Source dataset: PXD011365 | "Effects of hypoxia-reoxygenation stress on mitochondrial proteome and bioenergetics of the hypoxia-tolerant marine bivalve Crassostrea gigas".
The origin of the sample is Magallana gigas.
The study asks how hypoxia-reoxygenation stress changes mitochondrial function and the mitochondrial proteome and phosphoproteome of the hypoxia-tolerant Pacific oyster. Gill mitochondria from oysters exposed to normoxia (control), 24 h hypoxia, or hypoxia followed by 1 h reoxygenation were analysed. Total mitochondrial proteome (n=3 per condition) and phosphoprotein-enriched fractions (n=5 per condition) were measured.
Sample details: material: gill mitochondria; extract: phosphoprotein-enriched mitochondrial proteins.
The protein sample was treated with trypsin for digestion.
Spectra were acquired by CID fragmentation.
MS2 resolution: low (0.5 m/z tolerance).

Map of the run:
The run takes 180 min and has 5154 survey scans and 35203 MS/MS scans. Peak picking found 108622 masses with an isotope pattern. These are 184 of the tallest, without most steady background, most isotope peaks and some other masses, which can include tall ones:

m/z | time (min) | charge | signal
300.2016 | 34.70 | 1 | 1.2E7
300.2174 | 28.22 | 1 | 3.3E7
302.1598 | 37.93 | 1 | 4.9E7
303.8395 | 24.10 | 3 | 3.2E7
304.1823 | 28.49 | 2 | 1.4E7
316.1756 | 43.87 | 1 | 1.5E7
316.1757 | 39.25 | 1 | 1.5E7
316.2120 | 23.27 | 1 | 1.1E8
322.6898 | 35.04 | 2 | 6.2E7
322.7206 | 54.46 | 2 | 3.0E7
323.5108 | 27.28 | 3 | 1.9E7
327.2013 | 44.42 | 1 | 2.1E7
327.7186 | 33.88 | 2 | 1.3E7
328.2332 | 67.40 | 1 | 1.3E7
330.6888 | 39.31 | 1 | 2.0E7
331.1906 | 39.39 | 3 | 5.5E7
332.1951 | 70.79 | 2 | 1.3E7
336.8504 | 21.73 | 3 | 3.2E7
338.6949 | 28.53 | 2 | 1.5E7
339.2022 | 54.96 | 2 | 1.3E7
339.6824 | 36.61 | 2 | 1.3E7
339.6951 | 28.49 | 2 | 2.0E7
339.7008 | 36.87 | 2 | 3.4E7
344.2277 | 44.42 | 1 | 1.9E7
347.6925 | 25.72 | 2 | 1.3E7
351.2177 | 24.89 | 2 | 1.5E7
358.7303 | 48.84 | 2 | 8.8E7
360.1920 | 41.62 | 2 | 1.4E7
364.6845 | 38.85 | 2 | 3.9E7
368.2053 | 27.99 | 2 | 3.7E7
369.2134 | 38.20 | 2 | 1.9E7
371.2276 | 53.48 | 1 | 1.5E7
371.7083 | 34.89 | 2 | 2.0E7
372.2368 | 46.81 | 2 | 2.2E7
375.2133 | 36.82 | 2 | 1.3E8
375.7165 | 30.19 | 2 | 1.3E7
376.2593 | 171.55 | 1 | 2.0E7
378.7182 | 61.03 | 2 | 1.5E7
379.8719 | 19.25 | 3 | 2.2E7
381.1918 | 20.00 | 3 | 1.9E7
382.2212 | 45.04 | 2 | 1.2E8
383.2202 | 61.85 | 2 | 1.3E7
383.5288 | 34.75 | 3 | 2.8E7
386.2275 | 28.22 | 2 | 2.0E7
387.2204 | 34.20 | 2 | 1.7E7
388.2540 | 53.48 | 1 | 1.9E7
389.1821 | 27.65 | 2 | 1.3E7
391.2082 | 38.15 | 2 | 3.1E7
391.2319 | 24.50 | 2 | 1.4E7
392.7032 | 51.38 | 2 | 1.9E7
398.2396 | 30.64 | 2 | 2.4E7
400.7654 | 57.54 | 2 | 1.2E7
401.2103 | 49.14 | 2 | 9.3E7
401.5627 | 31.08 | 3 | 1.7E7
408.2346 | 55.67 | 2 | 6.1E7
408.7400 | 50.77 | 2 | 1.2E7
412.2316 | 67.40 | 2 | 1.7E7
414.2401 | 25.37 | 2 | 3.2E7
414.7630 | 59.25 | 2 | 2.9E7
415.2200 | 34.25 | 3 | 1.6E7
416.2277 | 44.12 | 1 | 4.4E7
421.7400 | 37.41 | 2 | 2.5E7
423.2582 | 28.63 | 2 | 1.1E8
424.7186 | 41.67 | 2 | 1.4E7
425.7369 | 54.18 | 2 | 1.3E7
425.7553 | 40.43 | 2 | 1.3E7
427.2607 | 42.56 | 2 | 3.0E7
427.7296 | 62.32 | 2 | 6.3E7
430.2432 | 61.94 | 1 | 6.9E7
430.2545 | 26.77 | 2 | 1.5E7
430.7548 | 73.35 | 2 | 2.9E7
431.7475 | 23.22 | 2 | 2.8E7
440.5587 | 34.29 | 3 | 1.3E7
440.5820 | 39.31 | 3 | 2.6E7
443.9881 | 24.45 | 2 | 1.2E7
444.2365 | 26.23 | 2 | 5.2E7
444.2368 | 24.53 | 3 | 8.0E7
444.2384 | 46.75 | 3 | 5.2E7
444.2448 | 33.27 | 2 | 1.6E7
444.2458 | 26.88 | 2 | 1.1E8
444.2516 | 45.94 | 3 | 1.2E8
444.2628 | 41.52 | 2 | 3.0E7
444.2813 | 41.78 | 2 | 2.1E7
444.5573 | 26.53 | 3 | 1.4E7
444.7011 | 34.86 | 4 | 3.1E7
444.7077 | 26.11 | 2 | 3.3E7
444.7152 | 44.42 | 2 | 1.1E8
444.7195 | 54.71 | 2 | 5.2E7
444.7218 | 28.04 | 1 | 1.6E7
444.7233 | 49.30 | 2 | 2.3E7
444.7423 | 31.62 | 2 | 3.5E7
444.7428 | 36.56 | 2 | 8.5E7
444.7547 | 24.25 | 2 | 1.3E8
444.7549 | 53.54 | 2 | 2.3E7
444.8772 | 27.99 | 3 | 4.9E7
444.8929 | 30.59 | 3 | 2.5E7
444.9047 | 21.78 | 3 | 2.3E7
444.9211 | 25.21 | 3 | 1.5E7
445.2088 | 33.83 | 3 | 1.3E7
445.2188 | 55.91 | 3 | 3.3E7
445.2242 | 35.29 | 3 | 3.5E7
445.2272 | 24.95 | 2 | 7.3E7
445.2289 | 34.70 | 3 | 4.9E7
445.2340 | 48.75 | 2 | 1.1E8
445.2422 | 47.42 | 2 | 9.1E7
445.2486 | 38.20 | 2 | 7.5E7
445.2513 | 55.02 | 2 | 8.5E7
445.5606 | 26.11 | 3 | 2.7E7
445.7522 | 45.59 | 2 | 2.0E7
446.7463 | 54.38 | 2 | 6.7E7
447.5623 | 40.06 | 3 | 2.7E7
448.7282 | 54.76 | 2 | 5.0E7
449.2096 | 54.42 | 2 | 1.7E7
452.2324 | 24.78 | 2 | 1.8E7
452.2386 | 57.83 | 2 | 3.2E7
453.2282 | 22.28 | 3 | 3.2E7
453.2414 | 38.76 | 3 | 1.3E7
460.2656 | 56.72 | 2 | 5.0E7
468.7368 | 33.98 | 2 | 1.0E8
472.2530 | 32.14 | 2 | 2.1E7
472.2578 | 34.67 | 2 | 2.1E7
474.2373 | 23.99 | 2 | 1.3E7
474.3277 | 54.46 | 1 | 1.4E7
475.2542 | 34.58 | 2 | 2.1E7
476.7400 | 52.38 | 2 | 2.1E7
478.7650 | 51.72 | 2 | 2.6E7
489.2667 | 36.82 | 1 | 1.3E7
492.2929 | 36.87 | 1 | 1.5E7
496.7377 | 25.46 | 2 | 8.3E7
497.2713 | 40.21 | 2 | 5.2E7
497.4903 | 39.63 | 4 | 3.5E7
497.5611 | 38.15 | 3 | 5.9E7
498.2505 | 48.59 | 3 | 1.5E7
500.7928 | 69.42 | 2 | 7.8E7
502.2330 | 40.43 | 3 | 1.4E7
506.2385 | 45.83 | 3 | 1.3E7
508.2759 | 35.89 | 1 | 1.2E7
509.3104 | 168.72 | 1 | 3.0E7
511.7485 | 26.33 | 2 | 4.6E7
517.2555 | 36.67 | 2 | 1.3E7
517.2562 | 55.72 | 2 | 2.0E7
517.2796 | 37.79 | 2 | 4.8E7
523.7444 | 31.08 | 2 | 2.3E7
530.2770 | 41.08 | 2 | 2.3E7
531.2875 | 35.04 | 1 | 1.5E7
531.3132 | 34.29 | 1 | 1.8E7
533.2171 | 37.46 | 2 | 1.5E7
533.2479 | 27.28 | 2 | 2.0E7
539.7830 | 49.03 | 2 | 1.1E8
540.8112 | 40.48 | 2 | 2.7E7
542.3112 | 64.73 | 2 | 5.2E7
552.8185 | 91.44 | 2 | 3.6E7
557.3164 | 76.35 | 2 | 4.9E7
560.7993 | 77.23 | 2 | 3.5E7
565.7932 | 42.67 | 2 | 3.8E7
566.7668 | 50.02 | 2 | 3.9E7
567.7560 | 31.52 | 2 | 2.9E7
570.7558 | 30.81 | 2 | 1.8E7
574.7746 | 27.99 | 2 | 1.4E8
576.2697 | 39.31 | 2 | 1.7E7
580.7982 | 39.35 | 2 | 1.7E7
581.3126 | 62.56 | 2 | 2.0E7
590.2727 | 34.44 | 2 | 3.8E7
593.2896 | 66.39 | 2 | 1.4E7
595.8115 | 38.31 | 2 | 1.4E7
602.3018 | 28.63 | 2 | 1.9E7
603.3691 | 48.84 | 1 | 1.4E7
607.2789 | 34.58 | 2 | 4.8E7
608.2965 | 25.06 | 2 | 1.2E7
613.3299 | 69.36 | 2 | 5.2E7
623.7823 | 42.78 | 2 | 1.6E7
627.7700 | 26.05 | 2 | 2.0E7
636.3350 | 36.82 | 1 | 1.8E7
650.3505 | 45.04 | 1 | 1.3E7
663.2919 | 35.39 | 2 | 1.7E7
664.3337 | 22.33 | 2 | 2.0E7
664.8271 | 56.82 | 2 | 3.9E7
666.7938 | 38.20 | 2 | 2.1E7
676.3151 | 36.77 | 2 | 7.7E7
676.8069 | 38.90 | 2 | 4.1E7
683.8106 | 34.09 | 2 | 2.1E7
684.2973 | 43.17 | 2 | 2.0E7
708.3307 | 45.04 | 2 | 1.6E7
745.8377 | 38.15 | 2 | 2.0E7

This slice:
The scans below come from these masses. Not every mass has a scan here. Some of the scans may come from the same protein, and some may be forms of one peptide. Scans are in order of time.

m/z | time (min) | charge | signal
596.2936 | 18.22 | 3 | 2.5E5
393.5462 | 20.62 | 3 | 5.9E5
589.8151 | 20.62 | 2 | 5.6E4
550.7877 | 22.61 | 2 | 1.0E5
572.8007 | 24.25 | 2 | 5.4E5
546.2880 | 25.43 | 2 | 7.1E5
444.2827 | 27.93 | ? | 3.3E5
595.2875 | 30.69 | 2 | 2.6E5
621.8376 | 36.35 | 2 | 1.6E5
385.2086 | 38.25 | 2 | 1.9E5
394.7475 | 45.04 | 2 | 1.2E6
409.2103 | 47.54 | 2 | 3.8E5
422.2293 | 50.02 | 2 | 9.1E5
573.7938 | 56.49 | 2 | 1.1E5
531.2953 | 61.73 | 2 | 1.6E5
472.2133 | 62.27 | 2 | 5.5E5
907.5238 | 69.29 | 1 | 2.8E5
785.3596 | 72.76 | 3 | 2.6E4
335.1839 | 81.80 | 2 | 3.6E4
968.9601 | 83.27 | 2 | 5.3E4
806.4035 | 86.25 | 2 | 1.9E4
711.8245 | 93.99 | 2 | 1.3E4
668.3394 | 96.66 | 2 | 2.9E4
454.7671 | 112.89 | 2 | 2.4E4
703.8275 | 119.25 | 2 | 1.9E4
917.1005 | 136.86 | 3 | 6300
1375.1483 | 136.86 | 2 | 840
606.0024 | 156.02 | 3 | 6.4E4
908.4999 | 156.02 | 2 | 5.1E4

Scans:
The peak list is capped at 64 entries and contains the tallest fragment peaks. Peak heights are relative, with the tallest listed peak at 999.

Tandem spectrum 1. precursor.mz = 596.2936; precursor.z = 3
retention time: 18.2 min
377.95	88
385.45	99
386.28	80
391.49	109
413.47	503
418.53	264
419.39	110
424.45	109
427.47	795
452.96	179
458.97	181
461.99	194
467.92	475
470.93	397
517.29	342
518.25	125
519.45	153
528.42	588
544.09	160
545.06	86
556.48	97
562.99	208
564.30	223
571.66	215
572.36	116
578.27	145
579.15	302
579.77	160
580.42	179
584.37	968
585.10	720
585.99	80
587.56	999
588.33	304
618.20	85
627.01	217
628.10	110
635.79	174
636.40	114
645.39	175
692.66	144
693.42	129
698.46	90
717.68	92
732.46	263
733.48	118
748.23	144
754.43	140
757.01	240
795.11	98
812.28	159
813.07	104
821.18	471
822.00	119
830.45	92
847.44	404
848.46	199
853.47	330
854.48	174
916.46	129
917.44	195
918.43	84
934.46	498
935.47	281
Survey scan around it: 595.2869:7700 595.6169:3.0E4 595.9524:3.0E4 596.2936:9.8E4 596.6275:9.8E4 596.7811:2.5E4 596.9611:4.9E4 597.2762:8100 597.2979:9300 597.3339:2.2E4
ID: TPLRGDNVSDSQNQQK (confidence 99%)
From: Importin N-terminal domain-containing protein (A0A8W8MCU3, Magallana gigas)
What each peak is:
b8^2: 427.47
b10^2: 528.42
y8: 934.46
y8^2: 467.92
b15^2: 821.18
y7: 847.44
b9^2: 470.93
y4: 517.29
b8: 853.47
y8 13C: 935.47
y6: 732.46
b14^2: 757.01
y7 13C: 848.46
y5: 645.39
b12^2: 635.79
b8 13C: 854.48
b7: 754.43
y4 13C: 518.25
y6 13C: 733.48
y14^2: 795.11
b7^2: 377.95

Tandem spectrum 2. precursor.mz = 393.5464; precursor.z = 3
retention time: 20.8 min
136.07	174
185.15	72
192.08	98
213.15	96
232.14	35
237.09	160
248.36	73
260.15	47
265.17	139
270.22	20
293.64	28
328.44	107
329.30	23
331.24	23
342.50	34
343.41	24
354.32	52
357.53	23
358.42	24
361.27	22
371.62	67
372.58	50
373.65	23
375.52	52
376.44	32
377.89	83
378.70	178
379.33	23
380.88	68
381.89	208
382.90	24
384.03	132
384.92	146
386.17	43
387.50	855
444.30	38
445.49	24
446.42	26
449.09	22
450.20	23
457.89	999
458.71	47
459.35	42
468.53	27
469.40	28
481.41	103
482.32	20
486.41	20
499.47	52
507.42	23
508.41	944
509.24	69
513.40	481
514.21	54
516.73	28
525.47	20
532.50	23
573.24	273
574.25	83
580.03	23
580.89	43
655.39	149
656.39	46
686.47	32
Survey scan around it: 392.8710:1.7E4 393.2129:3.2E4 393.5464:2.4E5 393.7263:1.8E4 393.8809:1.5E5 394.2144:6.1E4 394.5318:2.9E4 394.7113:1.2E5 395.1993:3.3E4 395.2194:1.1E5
ID: YTC[Carbamidomethyl]VPVKPSK (confidence 99%)
From: Transferrin-like domain-containing protein (A0A8W8IMA9, Magallana gigas)
What each peak is:
y8^2: 457.89
y9^2: 508.41
precursor-H2O^3: 387.50
Imm-Y: 136.07
a2: 237.09
y6: 655.39
b2: 265.17
y6^2: 328.44
b3^2 or y6-H2O^3: 213.15
y7^2: 377.89
y6 13C: 656.39
y4: 459.35
y3: 331.24

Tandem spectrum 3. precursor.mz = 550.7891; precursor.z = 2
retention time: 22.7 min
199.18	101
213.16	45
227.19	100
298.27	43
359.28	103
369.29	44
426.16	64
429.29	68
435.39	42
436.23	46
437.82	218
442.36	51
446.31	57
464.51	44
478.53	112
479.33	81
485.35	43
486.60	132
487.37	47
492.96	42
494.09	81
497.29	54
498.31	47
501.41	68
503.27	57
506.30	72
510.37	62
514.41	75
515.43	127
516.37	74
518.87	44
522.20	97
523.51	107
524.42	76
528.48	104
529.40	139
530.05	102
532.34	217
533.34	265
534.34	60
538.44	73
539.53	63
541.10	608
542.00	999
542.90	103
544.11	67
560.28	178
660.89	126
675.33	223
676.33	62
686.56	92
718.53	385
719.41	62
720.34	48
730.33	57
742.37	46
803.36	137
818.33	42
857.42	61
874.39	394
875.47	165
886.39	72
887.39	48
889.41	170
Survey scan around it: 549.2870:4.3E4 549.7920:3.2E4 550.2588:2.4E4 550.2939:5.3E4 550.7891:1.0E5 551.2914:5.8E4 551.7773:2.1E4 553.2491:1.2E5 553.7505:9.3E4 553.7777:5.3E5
ID: ILAQDGGSPSR (confidence 99%)
From: Cadherin domain-containing protein (A0A8W8I371, Magallana gigas)
What each peak is:
precursor-H2O^2: 542.00
y9: 874.39
y7: 675.33
y9^2: 437.82
y6: 560.28
y9 13C: 875.47
y8: 803.36
y3: 359.28
a2: 199.18
b2: 227.19
y7 13C: 676.33
y9-NH3: 857.42
y5: 503.27
y4: 446.31
b8: 742.37
b3: 298.27

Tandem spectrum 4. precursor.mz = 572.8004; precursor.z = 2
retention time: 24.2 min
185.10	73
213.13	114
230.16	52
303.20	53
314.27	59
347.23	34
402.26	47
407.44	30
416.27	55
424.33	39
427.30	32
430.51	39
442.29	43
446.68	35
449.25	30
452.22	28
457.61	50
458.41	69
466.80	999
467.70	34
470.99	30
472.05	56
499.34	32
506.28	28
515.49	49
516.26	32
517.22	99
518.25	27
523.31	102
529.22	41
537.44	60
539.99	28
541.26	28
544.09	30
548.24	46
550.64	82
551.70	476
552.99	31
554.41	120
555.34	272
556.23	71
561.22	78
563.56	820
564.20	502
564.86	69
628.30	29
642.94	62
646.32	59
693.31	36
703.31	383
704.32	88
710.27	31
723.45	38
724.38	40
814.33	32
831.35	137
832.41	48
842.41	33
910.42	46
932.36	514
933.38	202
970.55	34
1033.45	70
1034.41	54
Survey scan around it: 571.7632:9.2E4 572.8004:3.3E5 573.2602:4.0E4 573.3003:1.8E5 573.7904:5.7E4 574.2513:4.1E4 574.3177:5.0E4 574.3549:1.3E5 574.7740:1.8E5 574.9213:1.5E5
ID: VITQGEDVQR (confidence 99%)
From: Ciliogenesis-associated TTC17-interacting protein (CGI_10005459, K1PAC7, Magallana gigas)
What each peak is:
y8^2: 466.80
precursor-H2O^2: 563.56
y8: 932.36
y6: 703.31
y8 13C: 933.38
y7: 831.35
b2: 213.13
y9^2: 523.31
y4: 517.22
y6 13C: 704.32
a2: 185.10
y5: 646.32
b3: 314.27
y2: 303.20
y7 13C: 832.41
y3: 402.26
b4: 442.29
b9: 970.55
b8: 842.41
b5: 499.34
y4 13C: 518.25

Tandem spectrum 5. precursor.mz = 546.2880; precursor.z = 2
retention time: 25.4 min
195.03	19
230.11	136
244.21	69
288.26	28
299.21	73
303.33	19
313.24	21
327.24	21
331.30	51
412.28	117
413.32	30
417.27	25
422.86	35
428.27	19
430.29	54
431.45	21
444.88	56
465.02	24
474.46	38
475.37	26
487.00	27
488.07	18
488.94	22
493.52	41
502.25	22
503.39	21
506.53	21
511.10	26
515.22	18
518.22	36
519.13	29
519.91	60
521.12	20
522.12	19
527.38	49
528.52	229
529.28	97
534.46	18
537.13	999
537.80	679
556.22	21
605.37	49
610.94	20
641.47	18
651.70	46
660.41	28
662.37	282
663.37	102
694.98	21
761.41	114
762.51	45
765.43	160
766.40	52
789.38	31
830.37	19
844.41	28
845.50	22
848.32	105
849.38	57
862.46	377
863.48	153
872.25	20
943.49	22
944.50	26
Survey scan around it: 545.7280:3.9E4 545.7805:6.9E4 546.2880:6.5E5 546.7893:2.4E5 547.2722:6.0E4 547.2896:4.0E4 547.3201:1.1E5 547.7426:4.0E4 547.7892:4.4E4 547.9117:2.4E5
ID: TQTVGSTEIR (confidence 99%)
From: Ciliogenesis-associated TTC17-interacting protein (CGI_10005459, K1PAC7, Magallana gigas)
What each peak is:
precursor-H2O^2: 537.13
y8: 862.46
y6: 662.37
y8 13C: 863.48
b2: 230.11
b4-H2O: 412.28
y7: 761.41
y6 13C: 663.37
b4: 430.29
b3: 331.30
y5: 605.37
y7 13C: 762.51
y4: 518.22
y2: 288.26
y8-H2O: 844.41
y3: 417.27
b6-H2O: 556.22
b4 13C: 431.45
b3-H2O: 313.24

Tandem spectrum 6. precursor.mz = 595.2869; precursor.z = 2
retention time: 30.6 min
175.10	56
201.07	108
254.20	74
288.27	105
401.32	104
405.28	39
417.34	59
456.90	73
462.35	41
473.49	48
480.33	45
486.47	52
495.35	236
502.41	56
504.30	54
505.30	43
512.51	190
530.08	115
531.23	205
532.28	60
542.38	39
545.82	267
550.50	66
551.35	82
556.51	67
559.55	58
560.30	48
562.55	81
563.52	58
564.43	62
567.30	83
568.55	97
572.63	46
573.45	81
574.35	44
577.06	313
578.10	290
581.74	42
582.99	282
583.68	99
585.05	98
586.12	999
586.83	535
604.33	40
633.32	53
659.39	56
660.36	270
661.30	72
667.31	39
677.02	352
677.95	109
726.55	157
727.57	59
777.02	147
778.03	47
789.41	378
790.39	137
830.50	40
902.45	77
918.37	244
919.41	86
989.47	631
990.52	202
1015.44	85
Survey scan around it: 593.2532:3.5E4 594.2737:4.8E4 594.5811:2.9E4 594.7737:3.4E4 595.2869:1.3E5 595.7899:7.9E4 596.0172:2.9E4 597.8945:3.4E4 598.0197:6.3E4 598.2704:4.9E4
ID: VTAEEENEIR (confidence 99%)
From: Dystrophin (A0A8W8JFQ6, Magallana gigas)
What each peak is:
precursor-H2O^2: 586.12
y8: 989.47
y6: 789.41
y5: 660.36
y9^2: 545.82
y7: 918.37
y8^2: 495.35
y4: 531.23
y8 13C: 990.52
y6 13C: 790.39
b5: 530.08
b2: 201.07
y2: 288.27
b4: 401.32
y7 13C: 919.41
b9: 1015.44
b8: 902.45
b3-H2O: 254.20
y5 13C: 661.30
y4 13C: 532.28
y3: 417.34
b6: 659.39
y1: 175.10

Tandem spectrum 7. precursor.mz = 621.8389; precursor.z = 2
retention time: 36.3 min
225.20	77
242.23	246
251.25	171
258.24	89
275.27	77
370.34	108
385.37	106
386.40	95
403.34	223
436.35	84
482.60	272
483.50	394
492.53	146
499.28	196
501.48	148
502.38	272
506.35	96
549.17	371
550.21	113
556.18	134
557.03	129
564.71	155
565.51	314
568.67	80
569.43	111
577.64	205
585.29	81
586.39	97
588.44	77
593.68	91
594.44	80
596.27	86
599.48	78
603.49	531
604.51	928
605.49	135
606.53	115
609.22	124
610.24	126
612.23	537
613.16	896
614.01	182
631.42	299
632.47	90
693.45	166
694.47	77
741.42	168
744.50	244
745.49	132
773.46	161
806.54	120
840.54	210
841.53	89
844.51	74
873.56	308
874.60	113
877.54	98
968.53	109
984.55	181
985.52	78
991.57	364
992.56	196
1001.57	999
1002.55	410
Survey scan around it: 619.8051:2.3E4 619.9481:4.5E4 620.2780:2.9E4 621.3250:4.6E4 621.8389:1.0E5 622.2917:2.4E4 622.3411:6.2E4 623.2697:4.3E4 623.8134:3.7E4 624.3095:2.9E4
ID: IQQELEVQQK (confidence 99%)
From: Dystrophin (A0A8W8JFQ6, Magallana gigas)
What each peak is:
y8: 1001.57
precursor-H2O^2: 613.16
y8 13C: 1002.55
y9^2: 565.51
y7: 873.56
y5: 631.42
y4: 502.38
b2: 242.23
y6: 744.50
y3: 403.34
b7: 840.54
b4: 499.28
y8-NH3: 984.55
b6: 741.42
y8^2: 501.48
y6 13C: 745.49
y7 13C: 874.60
b8: 968.53
b3: 370.34
y3-H2O: 385.37
y5 13C: 632.47
b7 13C: 841.53
y2-NH3: 258.24
y8-NH3 13C: 985.52
b2-NH3: 225.20
y2: 275.27

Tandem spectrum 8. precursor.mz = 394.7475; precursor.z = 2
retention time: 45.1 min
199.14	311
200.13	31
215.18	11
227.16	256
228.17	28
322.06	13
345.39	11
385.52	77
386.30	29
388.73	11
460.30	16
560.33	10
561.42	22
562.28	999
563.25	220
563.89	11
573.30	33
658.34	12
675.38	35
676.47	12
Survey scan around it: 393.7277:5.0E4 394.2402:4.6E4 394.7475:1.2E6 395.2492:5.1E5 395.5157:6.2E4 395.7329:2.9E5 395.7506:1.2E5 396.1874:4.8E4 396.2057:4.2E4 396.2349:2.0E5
ID: IIGLTGSK (confidence 85%)
From: SCO1-like protein, mitochondrial (CGI_10004862, K1QH89, Magallana gigas)
What each peak is:
y6: 562.28
a2: 199.14
b2: 227.16
y6 13C: 563.25
y7: 675.38
y7 13C: 676.47

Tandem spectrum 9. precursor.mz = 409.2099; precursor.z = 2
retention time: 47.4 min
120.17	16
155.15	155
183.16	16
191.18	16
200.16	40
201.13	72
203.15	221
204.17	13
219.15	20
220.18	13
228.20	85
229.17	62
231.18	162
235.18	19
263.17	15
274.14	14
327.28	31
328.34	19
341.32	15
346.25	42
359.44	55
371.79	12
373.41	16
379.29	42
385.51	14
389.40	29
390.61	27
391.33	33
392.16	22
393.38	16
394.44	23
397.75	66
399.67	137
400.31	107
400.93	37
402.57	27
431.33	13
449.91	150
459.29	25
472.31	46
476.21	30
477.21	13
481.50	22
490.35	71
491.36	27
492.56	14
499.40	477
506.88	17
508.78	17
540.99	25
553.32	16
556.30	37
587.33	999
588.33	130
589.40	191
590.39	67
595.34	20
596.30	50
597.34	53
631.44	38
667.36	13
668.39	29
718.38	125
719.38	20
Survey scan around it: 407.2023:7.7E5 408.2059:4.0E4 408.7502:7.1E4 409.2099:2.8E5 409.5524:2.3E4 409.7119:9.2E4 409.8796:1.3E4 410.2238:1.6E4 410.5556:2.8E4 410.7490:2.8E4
ID: VMDLPDK (confidence 98%)
From: Uncharacterized protein (A0A8W8N9C6, Magallana gigas)
What each peak is:
y5: 587.33
a2: 203.15
b2: 231.18
y5 13C: 588.33
y6: 718.38
precursor-H2O^2: 400.31
y4: 472.31
b3: 346.25
b5: 556.30
b4: 459.29
y6 13C: 719.38

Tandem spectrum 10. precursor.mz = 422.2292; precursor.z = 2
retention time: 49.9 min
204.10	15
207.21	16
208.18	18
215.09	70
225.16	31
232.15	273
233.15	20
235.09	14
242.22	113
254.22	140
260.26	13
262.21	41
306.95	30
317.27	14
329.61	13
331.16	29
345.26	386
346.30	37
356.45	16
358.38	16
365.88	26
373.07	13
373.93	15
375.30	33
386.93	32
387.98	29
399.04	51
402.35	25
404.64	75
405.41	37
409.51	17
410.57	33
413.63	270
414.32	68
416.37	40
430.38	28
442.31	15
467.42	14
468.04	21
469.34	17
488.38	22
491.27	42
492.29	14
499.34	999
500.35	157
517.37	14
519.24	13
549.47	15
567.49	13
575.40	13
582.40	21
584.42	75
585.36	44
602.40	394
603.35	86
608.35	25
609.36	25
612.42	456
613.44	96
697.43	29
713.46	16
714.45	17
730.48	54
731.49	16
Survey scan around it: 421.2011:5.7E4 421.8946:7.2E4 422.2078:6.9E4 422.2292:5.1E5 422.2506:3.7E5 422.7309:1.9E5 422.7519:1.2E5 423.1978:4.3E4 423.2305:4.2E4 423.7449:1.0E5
ID: AC[Carbamidomethyl]LPGIGR (confidence 99%)
From: Transferrin-like domain-containing protein (A0A8W8IMA9, Magallana gigas)
What each peak is:
y5: 499.34
y6: 612.42
y3 or b3: 345.26
b2 or y2: 232.15
y5 13C: 500.35
y6 13C: 613.44
a6: 584.42
y4: 402.35

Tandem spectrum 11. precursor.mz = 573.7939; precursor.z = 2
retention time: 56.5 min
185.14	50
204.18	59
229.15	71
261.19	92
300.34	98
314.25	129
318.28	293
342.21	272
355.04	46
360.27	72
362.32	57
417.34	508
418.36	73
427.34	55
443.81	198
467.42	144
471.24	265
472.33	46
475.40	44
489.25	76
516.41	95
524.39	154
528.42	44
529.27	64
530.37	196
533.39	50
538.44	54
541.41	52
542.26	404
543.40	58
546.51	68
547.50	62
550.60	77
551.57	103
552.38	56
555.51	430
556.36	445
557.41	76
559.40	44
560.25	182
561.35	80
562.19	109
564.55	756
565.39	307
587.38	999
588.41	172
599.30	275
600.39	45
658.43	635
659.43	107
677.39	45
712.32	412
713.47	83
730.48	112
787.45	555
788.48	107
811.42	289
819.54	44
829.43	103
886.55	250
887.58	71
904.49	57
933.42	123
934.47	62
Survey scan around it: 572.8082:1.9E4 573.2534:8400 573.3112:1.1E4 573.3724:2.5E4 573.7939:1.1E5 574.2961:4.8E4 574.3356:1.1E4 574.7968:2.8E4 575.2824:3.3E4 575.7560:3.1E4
ID: EMVEAGLVNGK (confidence 99%)
From: non-specific serine/threonine protein kinase (CGI_10014547, K1Q719, Magallana gigas)
What each peak is:
y6: 587.38
precursor-H2O^2: 564.55
y7: 658.43
y8: 787.45
y4: 417.34
b7-H2O: 712.32
b5-H2O: 542.26
y3: 318.28
b8-H2O: 811.42
b6-H2O: 599.30
b3-H2O: 342.21
b4-H2O: 471.24
y9: 886.55
y9^2: 443.81
y5: 530.37
b5: 560.25
y6 13C: 588.41
b7: 730.48
y7 13C: 659.43
y8 13C: 788.48
b8: 829.43
b2: 261.19
b7-H2O 13C: 713.47
b5 13C: 561.35
b4: 489.25
y4 13C: 418.36
b3: 360.27
y9 13C: 887.58
y2: 204.18
b5-H2O 13C: 543.40
b4-H2O 13C: 472.33
b6-H2O 13C: 600.39

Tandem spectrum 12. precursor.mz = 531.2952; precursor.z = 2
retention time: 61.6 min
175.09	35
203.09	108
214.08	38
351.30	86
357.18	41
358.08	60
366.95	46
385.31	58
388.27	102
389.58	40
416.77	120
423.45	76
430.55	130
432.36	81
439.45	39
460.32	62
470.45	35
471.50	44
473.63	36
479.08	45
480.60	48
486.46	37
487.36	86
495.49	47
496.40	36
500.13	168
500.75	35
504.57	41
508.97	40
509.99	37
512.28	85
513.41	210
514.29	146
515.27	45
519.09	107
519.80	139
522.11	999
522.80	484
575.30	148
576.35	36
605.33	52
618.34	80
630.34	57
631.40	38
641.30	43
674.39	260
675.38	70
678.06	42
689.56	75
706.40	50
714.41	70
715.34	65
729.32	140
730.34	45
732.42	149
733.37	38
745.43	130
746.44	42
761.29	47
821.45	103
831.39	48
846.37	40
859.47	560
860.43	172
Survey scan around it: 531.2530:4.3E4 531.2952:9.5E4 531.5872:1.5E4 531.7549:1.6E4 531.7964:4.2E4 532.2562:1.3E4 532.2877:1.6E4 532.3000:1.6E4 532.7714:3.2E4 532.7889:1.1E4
ID: TTNAVN[Deamidated]LLSK (confidence 99%)
From: Novel STAND NTPase 3 domain-containing protein (CGI_10026128, K1QTJ2, Magallana gigas)
What each peak is:
precursor-H2O^2: 522.11
y8: 859.47
y6: 674.39
y8 13C: 860.43
y5: 575.30
y7: 745.43
y8^2: 430.55
b2: 203.09
b4: 388.27
b5: 487.36
y6 13C: 675.38
y4: 460.32
y7 13C: 746.44
y5 13C: 576.35
a2: 175.09

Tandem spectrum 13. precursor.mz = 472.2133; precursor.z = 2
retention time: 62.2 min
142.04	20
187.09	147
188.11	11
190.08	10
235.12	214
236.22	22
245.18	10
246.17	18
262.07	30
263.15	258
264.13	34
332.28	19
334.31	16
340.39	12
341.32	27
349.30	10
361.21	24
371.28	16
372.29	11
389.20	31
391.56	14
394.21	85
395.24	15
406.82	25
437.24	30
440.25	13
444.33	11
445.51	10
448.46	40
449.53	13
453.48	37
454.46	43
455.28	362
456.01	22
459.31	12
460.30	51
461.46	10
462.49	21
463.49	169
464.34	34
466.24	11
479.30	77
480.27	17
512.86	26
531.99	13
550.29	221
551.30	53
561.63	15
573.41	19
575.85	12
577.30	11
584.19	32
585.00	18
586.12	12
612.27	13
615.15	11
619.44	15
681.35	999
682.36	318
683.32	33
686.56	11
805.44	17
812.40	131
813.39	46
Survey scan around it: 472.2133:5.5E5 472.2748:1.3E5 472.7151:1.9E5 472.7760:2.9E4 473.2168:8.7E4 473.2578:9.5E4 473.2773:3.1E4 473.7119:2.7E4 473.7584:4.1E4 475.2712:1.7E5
ID: MMMAFNAK (confidence 99%)
From: Transferrin-like domain-containing protein (A0A8W8IMA9, Magallana gigas)
What each peak is:
y6: 681.35
y6 13C: 682.36
b2: 263.15
y5: 550.29
a2: 235.12
precursor-H2O^2: 463.49
y7: 812.40
b3: 394.21
y4: 479.30
y5 13C: 551.30
y7 13C: 813.39
a5: 584.19
a4: 437.24
y6^2: 341.32
y7^2: 406.82
y4 13C: 480.27
b3 13C: 395.24

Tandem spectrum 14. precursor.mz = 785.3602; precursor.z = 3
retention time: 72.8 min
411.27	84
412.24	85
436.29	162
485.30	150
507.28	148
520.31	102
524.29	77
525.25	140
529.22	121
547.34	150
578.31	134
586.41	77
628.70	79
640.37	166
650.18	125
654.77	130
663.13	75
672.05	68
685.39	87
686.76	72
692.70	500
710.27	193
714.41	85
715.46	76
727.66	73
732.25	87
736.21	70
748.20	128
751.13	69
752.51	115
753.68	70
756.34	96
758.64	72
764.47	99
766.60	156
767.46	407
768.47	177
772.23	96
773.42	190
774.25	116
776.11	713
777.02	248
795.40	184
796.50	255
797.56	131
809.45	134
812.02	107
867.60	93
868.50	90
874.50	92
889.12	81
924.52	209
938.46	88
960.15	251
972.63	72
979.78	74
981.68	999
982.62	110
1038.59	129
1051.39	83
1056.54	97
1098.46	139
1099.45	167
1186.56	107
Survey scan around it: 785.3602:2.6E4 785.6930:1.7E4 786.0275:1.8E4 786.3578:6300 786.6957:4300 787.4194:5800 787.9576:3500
ID: DYNPNQKPVSLC[Carbamidomethyl]EGC[Propionamide]AAGGFR (confidence 90%)
From: Transferrin-like domain-containing protein (A0A8W8IMA9, Magallana gigas)
What each peak is:
y18^2: 981.68
y19^3: 692.70
b17^2: 960.15
b13^2: 773.42
y4: 436.29
y5: 507.28
y10: 1098.46
y8: 809.45
y6: 578.31
y19^2 or b9-H2O: 1038.59
y14^2: 748.20
y7: 752.51
y15^2: 812.02
b13-H2O^2: 764.47
b9: 1056.54
y9: 938.46
b6: 732.25
b15^2: 889.12
b11^2: 628.70
y18-H2O^2: 972.63
y7 13C: 753.68

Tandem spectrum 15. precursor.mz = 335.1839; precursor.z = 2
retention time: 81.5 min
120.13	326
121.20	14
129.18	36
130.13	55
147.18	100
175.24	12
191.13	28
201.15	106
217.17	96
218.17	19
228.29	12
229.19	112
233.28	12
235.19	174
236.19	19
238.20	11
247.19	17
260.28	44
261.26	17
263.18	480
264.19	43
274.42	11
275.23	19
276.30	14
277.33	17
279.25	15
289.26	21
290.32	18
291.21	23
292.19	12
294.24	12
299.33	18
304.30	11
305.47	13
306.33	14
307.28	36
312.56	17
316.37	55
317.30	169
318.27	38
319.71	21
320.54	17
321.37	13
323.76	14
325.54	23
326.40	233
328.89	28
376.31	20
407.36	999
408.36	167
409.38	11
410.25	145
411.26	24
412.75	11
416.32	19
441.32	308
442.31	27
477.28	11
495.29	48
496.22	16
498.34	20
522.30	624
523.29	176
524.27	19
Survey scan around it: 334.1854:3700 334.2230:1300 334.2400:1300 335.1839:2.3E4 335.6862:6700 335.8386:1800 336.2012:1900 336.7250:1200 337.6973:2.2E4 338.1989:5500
ID: not identified

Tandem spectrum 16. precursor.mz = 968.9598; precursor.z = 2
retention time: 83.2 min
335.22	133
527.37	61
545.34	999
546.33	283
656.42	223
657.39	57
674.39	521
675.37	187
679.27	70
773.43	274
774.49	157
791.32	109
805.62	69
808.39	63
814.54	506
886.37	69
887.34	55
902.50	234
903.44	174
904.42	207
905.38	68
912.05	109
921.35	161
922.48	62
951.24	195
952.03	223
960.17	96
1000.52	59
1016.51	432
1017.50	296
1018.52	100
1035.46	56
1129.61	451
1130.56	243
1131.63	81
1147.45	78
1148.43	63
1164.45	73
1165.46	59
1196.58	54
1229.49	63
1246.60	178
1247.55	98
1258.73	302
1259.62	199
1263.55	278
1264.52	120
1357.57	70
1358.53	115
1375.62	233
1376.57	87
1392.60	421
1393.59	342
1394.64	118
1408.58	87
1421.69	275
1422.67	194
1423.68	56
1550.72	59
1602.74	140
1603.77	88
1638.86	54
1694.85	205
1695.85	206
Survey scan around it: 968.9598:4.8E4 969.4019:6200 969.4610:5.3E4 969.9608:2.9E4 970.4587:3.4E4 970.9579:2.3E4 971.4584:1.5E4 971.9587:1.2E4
ID: NQGSEYELNEVEPLSTK (confidence 99%)
From: Uncharacterized protein (A0A8W8N9C6, Magallana gigas) (or a close relative)
What each peak is:
y5: 545.34
y6: 674.39
y10: 1129.61
y9: 1016.51
b12: 1392.60
b12 13C: 1393.59
y11: 1258.73
y9 13C: 1017.50
y5 13C: 546.33
b11: 1263.55
y12: 1421.69
y7: 773.43
y10 13C: 1130.56
y8: 902.50
b12-NH3: 1375.62
y6-H2O: 656.42
b8-NH3: 904.42
y15 13C: 1695.85
y15: 1694.85
y11 13C: 1259.62
y12 13C: 1422.67
y6 13C: 675.37
b11-NH3: 1246.60
y8 13C: 903.44
b8: 921.35
y7 13C: 774.49
b14: 1602.74
y3: 335.22
b11 13C: 1264.52
b7-NH3: 791.32
y16^2: 912.05
b11-NH3 13C: 1247.55
precursor-H2O^2: 960.17
b14 13C: 1603.77
b12-NH3 13C: 1376.57
b10-NH3: 1147.45
b10: 1164.45
b6: 679.27
b8-NH3 13C: 905.38
b7: 808.39
b10-NH3 13C: 1148.43
b8 13C: 922.48
y5-H2O: 527.37
y13: 1550.72
b10 13C: 1165.46
b9: 1035.46

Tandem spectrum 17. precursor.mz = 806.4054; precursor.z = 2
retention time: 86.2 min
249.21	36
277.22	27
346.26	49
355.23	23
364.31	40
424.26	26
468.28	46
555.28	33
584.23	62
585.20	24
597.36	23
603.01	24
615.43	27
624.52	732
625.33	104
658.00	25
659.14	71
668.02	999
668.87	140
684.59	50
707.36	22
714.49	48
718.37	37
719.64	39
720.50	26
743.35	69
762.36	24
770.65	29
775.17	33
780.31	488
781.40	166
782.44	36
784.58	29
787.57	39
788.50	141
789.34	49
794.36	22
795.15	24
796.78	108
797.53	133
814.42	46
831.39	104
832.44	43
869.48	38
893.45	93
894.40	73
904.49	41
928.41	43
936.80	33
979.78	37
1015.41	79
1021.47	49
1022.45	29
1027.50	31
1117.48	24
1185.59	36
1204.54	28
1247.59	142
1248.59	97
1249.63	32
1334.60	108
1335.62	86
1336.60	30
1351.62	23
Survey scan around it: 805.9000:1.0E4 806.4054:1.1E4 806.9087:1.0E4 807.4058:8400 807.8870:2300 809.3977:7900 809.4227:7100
ID: no confident match

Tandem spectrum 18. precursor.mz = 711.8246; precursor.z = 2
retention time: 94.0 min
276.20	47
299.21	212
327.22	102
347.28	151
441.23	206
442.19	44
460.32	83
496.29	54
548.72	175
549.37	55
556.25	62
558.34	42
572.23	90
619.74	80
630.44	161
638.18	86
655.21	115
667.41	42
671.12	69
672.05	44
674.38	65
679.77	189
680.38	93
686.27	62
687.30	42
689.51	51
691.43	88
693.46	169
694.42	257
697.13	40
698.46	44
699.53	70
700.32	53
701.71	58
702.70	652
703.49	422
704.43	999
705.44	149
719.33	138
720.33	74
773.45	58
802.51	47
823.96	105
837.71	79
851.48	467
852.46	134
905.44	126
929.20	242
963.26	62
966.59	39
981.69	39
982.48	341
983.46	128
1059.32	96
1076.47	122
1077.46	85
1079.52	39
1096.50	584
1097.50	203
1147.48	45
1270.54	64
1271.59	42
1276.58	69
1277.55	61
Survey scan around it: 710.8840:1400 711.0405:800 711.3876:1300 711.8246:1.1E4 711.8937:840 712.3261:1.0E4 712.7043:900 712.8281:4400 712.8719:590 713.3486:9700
ID: YYNMM[Oxidation]PFLAEK (confidence 99%)
From: Transferrin-like domain-containing protein (A0A8W8IMA9, Magallana gigas)
What each peak is:
y6: 704.43
precursor-H2O^2: 702.70
y9: 1096.50
y7: 851.48
y8: 982.48
a2: 299.21
b3: 441.23
y9 13C: 1097.50
y9^2: 548.72
y10^2: 630.44
y3: 347.28
y6 13C: 705.44
b5: 719.33
y7 13C: 852.46
y8 13C: 983.46
b8: 1076.47
b2: 327.22
b4: 572.23
b8 13C: 1077.46
y4: 460.32
b5 13C: 720.33
b10: 1276.58
b10 13C: 1277.55
y2: 276.20
b9: 1147.48
b3 13C: 442.19
y9-NH3: 1079.52

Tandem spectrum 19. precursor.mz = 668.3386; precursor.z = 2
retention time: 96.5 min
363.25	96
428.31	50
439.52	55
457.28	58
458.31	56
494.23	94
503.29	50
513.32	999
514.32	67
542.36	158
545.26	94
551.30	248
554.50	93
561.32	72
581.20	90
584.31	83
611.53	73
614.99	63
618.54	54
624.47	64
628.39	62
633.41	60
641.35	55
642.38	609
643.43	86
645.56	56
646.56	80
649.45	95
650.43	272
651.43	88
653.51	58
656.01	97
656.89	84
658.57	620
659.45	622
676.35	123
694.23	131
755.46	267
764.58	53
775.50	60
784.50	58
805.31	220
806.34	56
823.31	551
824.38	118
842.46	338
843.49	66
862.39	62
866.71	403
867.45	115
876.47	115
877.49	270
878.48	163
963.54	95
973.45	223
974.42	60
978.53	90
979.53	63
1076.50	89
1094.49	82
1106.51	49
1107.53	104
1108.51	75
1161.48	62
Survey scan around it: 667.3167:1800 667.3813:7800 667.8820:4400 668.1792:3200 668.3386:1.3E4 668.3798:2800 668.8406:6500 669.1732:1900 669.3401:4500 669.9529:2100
ID: SFQMSLEPLQR (confidence 99%)
From: Dystrophin (A0A8W8JFQ6, Magallana gigas)
What each peak is:
y4: 513.32
precursor-H2O^2: 659.45
y5: 642.38
b7: 823.31
y7: 842.46
y6: 755.46
y9^2: 551.30
y8: 973.45
b7-H2O: 805.31
b6: 694.23
b6-H2O: 676.35
b7 13C: 824.38
b3: 363.25
b4: 494.23
b5: 581.20
y5 13C: 643.43
y4 13C: 514.32
y7 13C: 843.49
b10: 1161.48
y8 13C: 974.42

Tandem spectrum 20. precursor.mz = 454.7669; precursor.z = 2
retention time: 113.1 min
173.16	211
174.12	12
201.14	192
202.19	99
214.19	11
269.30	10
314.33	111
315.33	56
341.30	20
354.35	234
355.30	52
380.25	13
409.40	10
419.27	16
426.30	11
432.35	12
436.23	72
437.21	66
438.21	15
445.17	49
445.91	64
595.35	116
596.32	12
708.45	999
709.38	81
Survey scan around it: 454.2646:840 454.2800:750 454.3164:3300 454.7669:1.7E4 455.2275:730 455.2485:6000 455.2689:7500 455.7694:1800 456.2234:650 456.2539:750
ID: TVLGMLFK (confidence 90%)
From: 4Fe-4S ferredoxin-type domain-containing protein (A0A8W8JZX7, Magallana gigas)
What each peak is:
y6: 708.45
a2: 173.16
b2: 201.14
y5: 595.35
b3: 314.33
y6 13C: 709.38
precursor-H2O^2: 445.91
y5 13C: 596.32

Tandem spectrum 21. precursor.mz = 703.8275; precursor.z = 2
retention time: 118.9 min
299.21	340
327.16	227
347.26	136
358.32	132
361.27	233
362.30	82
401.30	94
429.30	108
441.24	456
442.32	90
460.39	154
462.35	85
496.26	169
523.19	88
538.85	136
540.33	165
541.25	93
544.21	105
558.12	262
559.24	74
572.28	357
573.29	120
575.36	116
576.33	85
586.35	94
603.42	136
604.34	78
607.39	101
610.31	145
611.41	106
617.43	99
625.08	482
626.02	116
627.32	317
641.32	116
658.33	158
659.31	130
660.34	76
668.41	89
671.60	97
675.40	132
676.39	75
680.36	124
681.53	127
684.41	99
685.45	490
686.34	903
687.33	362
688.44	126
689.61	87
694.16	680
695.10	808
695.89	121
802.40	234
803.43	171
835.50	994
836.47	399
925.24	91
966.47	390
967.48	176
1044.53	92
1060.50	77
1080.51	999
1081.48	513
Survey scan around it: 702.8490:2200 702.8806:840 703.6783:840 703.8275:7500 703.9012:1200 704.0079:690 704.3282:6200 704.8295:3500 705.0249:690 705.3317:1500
Compared with scan 18, this peptide measures about 15.99 Da lighter. Recurring here: that scan's b2, b3, b4, y3 and y4. Moved by the same mass: that scan's b8 to 1060.50, y7 to 835.50, y8 to 966.47, y9 to 1080.51.
ID: YYNMMPFLAEK (confidence 99%)
From: Transferrin-like domain-containing protein (A0A8W8IMA9, Magallana gigas)
What each peak is:
y9: 1080.51
y7: 835.50
precursor-H2O^2: 695.10
y9 13C: 1081.48
b3: 441.24
y7 13C: 836.47
y8: 966.47
b4: 572.28
a2: 299.21
b2: 327.16
y8 13C: 967.48
y4: 460.39
y3: 347.26
b4 13C: 573.29
a4: 544.21
y5: 607.39
b8: 1060.50

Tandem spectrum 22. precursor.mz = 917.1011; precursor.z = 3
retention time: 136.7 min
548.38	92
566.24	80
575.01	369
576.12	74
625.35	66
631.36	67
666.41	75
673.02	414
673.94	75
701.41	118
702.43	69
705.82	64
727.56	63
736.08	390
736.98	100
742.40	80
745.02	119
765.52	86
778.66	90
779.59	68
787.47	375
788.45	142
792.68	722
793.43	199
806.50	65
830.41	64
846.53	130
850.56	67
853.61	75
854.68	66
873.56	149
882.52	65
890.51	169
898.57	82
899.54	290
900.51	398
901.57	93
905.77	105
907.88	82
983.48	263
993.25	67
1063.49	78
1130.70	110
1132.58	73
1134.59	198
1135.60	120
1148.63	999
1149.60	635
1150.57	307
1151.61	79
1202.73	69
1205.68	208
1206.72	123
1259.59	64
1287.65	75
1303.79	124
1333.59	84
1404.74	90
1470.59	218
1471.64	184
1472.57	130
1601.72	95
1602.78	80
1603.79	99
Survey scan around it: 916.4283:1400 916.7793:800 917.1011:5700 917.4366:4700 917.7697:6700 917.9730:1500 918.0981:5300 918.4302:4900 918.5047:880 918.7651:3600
ID: VPVTDYMTC[Carbamidomethyl]NYGSIPANTVMTSSLK (confidence 90%)
From: Transferrin-like domain-containing protein (A0A8W8IMA9, Magallana gigas)
What each peak is:
y11: 1148.63
b14-H2O^2: 792.68
y11 13C: 1149.60
b11^2: 673.02
b13-H2O^2: 736.08
y11^2: 575.01
b13-H2O: 1470.59
b13-H2O 13C: 1471.64
b13^2: 745.02
b12^2: 701.41
y11-H2O: 1130.70
b14: 1601.72
y7: 765.52
b14 13C: 1602.78
y6: 666.41
y12^2: 631.36
b18^2: 993.25
b7: 806.50

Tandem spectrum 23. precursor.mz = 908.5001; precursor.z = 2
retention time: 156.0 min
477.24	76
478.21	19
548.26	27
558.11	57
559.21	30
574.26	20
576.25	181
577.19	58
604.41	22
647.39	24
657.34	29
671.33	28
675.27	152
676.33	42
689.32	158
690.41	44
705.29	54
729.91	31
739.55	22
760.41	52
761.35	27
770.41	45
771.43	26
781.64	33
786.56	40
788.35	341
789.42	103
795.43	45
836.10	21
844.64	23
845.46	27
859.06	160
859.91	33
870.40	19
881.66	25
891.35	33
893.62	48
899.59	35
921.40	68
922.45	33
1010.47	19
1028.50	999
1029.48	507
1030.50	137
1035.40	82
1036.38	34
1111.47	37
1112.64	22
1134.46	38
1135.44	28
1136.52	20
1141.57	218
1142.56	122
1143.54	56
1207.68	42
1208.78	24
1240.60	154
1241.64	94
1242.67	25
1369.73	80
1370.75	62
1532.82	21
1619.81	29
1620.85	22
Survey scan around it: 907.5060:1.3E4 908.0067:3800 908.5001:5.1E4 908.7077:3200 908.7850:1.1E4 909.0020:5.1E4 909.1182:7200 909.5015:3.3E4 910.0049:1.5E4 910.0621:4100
ID: VPSYEVIPLIEC[Carbamidomethyl]VLGK (confidence 99%)
From: Transferrin-like domain-containing protein (A0A8W8IMA9, Magallana gigas)
What each peak is:
y9: 1028.50
y9 13C: 1029.48
b7: 788.35
y10: 1141.57
b5 or y5: 576.25
y15^2: 859.06
b11 or y11: 1240.60
b6: 675.27
y10 13C: 1142.56
b7 13C: 789.42
y12: 1369.73
y12 13C: 1370.75
y6: 705.29
a7: 760.41
b7-H2O: 770.41
b6 13C: 676.33
b10: 1111.47
precursor-H2O^2: 899.59
y14: 1619.81
b6-H2O: 657.34
a5: 548.26
b7-H2O 13C: 771.43
a6: 647.39
b10 13C: 1112.64
y14 13C: 1620.85
y13: 1532.82
y9-H2O: 1010.47

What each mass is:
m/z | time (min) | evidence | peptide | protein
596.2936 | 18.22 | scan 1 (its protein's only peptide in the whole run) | TPLRGDNVSDSQNQQK | Importin N-terminal domain-containing protein (A0A8W8MCU3) (rests on one peptide)
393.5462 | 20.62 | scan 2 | YTC[Carbamidomethyl]VPVKPSK | Transferrin-like domain-containing protein (A0A8W8IMA9)
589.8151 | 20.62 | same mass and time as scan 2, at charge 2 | YTC[Carbamidomethyl]VPVKPSK | Transferrin-like domain-containing protein (A0A8W8IMA9)
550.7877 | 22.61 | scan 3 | ILAQDGGSPSR | Cadherin domain-containing protein (A0A8W8I371)
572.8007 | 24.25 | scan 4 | VITQGEDVQR | Ciliogenesis-associated TTC17-interacting protein (K1PAC7)
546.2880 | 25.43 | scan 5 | TQTVGSTEIR | Ciliogenesis-associated TTC17-interacting protein (K1PAC7)
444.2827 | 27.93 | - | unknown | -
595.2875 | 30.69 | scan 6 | VTAEEENEIR | Dystrophin (A0A8W8JFQ6)
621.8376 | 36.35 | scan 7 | IQQELEVQQK | Dystrophin (A0A8W8JFQ6)
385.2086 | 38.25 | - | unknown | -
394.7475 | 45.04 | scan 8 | IIGLTGSK | SCO1-like protein, mitochondrial (K1QH89)
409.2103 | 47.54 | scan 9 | VMDLPDK | Uncharacterized protein (A0A8W8N9C6)
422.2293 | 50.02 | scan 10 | AC[Carbamidomethyl]LPGIGR | Transferrin-like domain-containing protein (A0A8W8IMA9)
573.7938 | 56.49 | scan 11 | EMVEAGLVNGK | non-specific serine/threonine protein kinase (K1Q719)
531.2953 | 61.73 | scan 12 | TTNAVN[Deamidated]LLSK | Novel STAND NTPase 3 domain-containing protein (K1QTJ2)
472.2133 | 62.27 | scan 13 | MMMAFNAK | Transferrin-like domain-containing protein (A0A8W8IMA9)
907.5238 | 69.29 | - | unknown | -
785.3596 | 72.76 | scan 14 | DYNPNQKPVSLC[Carbamidomethyl]EGC[Propionamide]AAGGFR | Transferrin-like domain-containing protein (A0A8W8IMA9)
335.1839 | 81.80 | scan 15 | unknown | -
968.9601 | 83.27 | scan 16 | NQGSEYELNEVEPLSTK | Uncharacterized protein (A0A8W8N9C6) (or a close relative)
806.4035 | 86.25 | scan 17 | unknown | -
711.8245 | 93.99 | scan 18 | YYNMM[Oxidation]PFLAEK | Transferrin-like domain-containing protein (A0A8W8IMA9)
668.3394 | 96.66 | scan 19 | SFQMSLEPLQR | Dystrophin (A0A8W8JFQ6)
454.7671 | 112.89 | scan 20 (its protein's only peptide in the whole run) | TVLGMLFK | 4Fe-4S ferredoxin-type domain-containing protein (A0A8W8JZX7) (rests on one peptide)
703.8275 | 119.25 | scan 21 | YYNMMPFLAEK | Transferrin-like domain-containing protein (A0A8W8IMA9)
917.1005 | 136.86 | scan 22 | VPVTDYMTC[Carbamidomethyl]NYGSIPANTVMTSSLK | Transferrin-like domain-containing protein (A0A8W8IMA9)
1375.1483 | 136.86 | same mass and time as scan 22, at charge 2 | VPVTDYMTC[Carbamidomethyl]NYGSIPANTVMTSSLK | Transferrin-like domain-containing protein (A0A8W8IMA9)
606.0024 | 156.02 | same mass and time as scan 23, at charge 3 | VPSYEVIPLIEC[Carbamidomethyl]VLGK | Transferrin-like domain-containing protein (A0A8W8IMA9)
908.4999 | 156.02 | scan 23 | VPSYEVIPLIEC[Carbamidomethyl]VLGK | Transferrin-like domain-containing protein (A0A8W8IMA9)

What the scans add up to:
- Scans 2, 10, 13, 14, 18, 21, 22 and 23: 7 peptides of Transferrin-like domain-containing protein (A0A8W8IMA9, Magallana gigas). These scans cover residues 54-69, 99-109, 281-305, 407-414, 497-504, 548-568 and 734-743 of its 767 residues.
- Scans 4 and 5: 2 peptides of Ciliogenesis-associated TTC17-interacting protein (CGI_10005459, K1PAC7, Magallana gigas). These scans cover residues 152-161 and 219-228 of its 392 residues.
- Scans 6, 7 and 19: 3 peptides of Dystrophin (A0A8W8JFQ6, Magallana gigas). These scans cover residues 366-375, 448-457 and 3065-3075 of its 3769 residues.
- Scans 9 and 16: 2 peptides of Uncharacterized protein (A0A8W8N9C6, Magallana gigas). These scans cover residues 350-356 and 794-810 of its 974 residues. 1 of the peptides could also come from a close relative.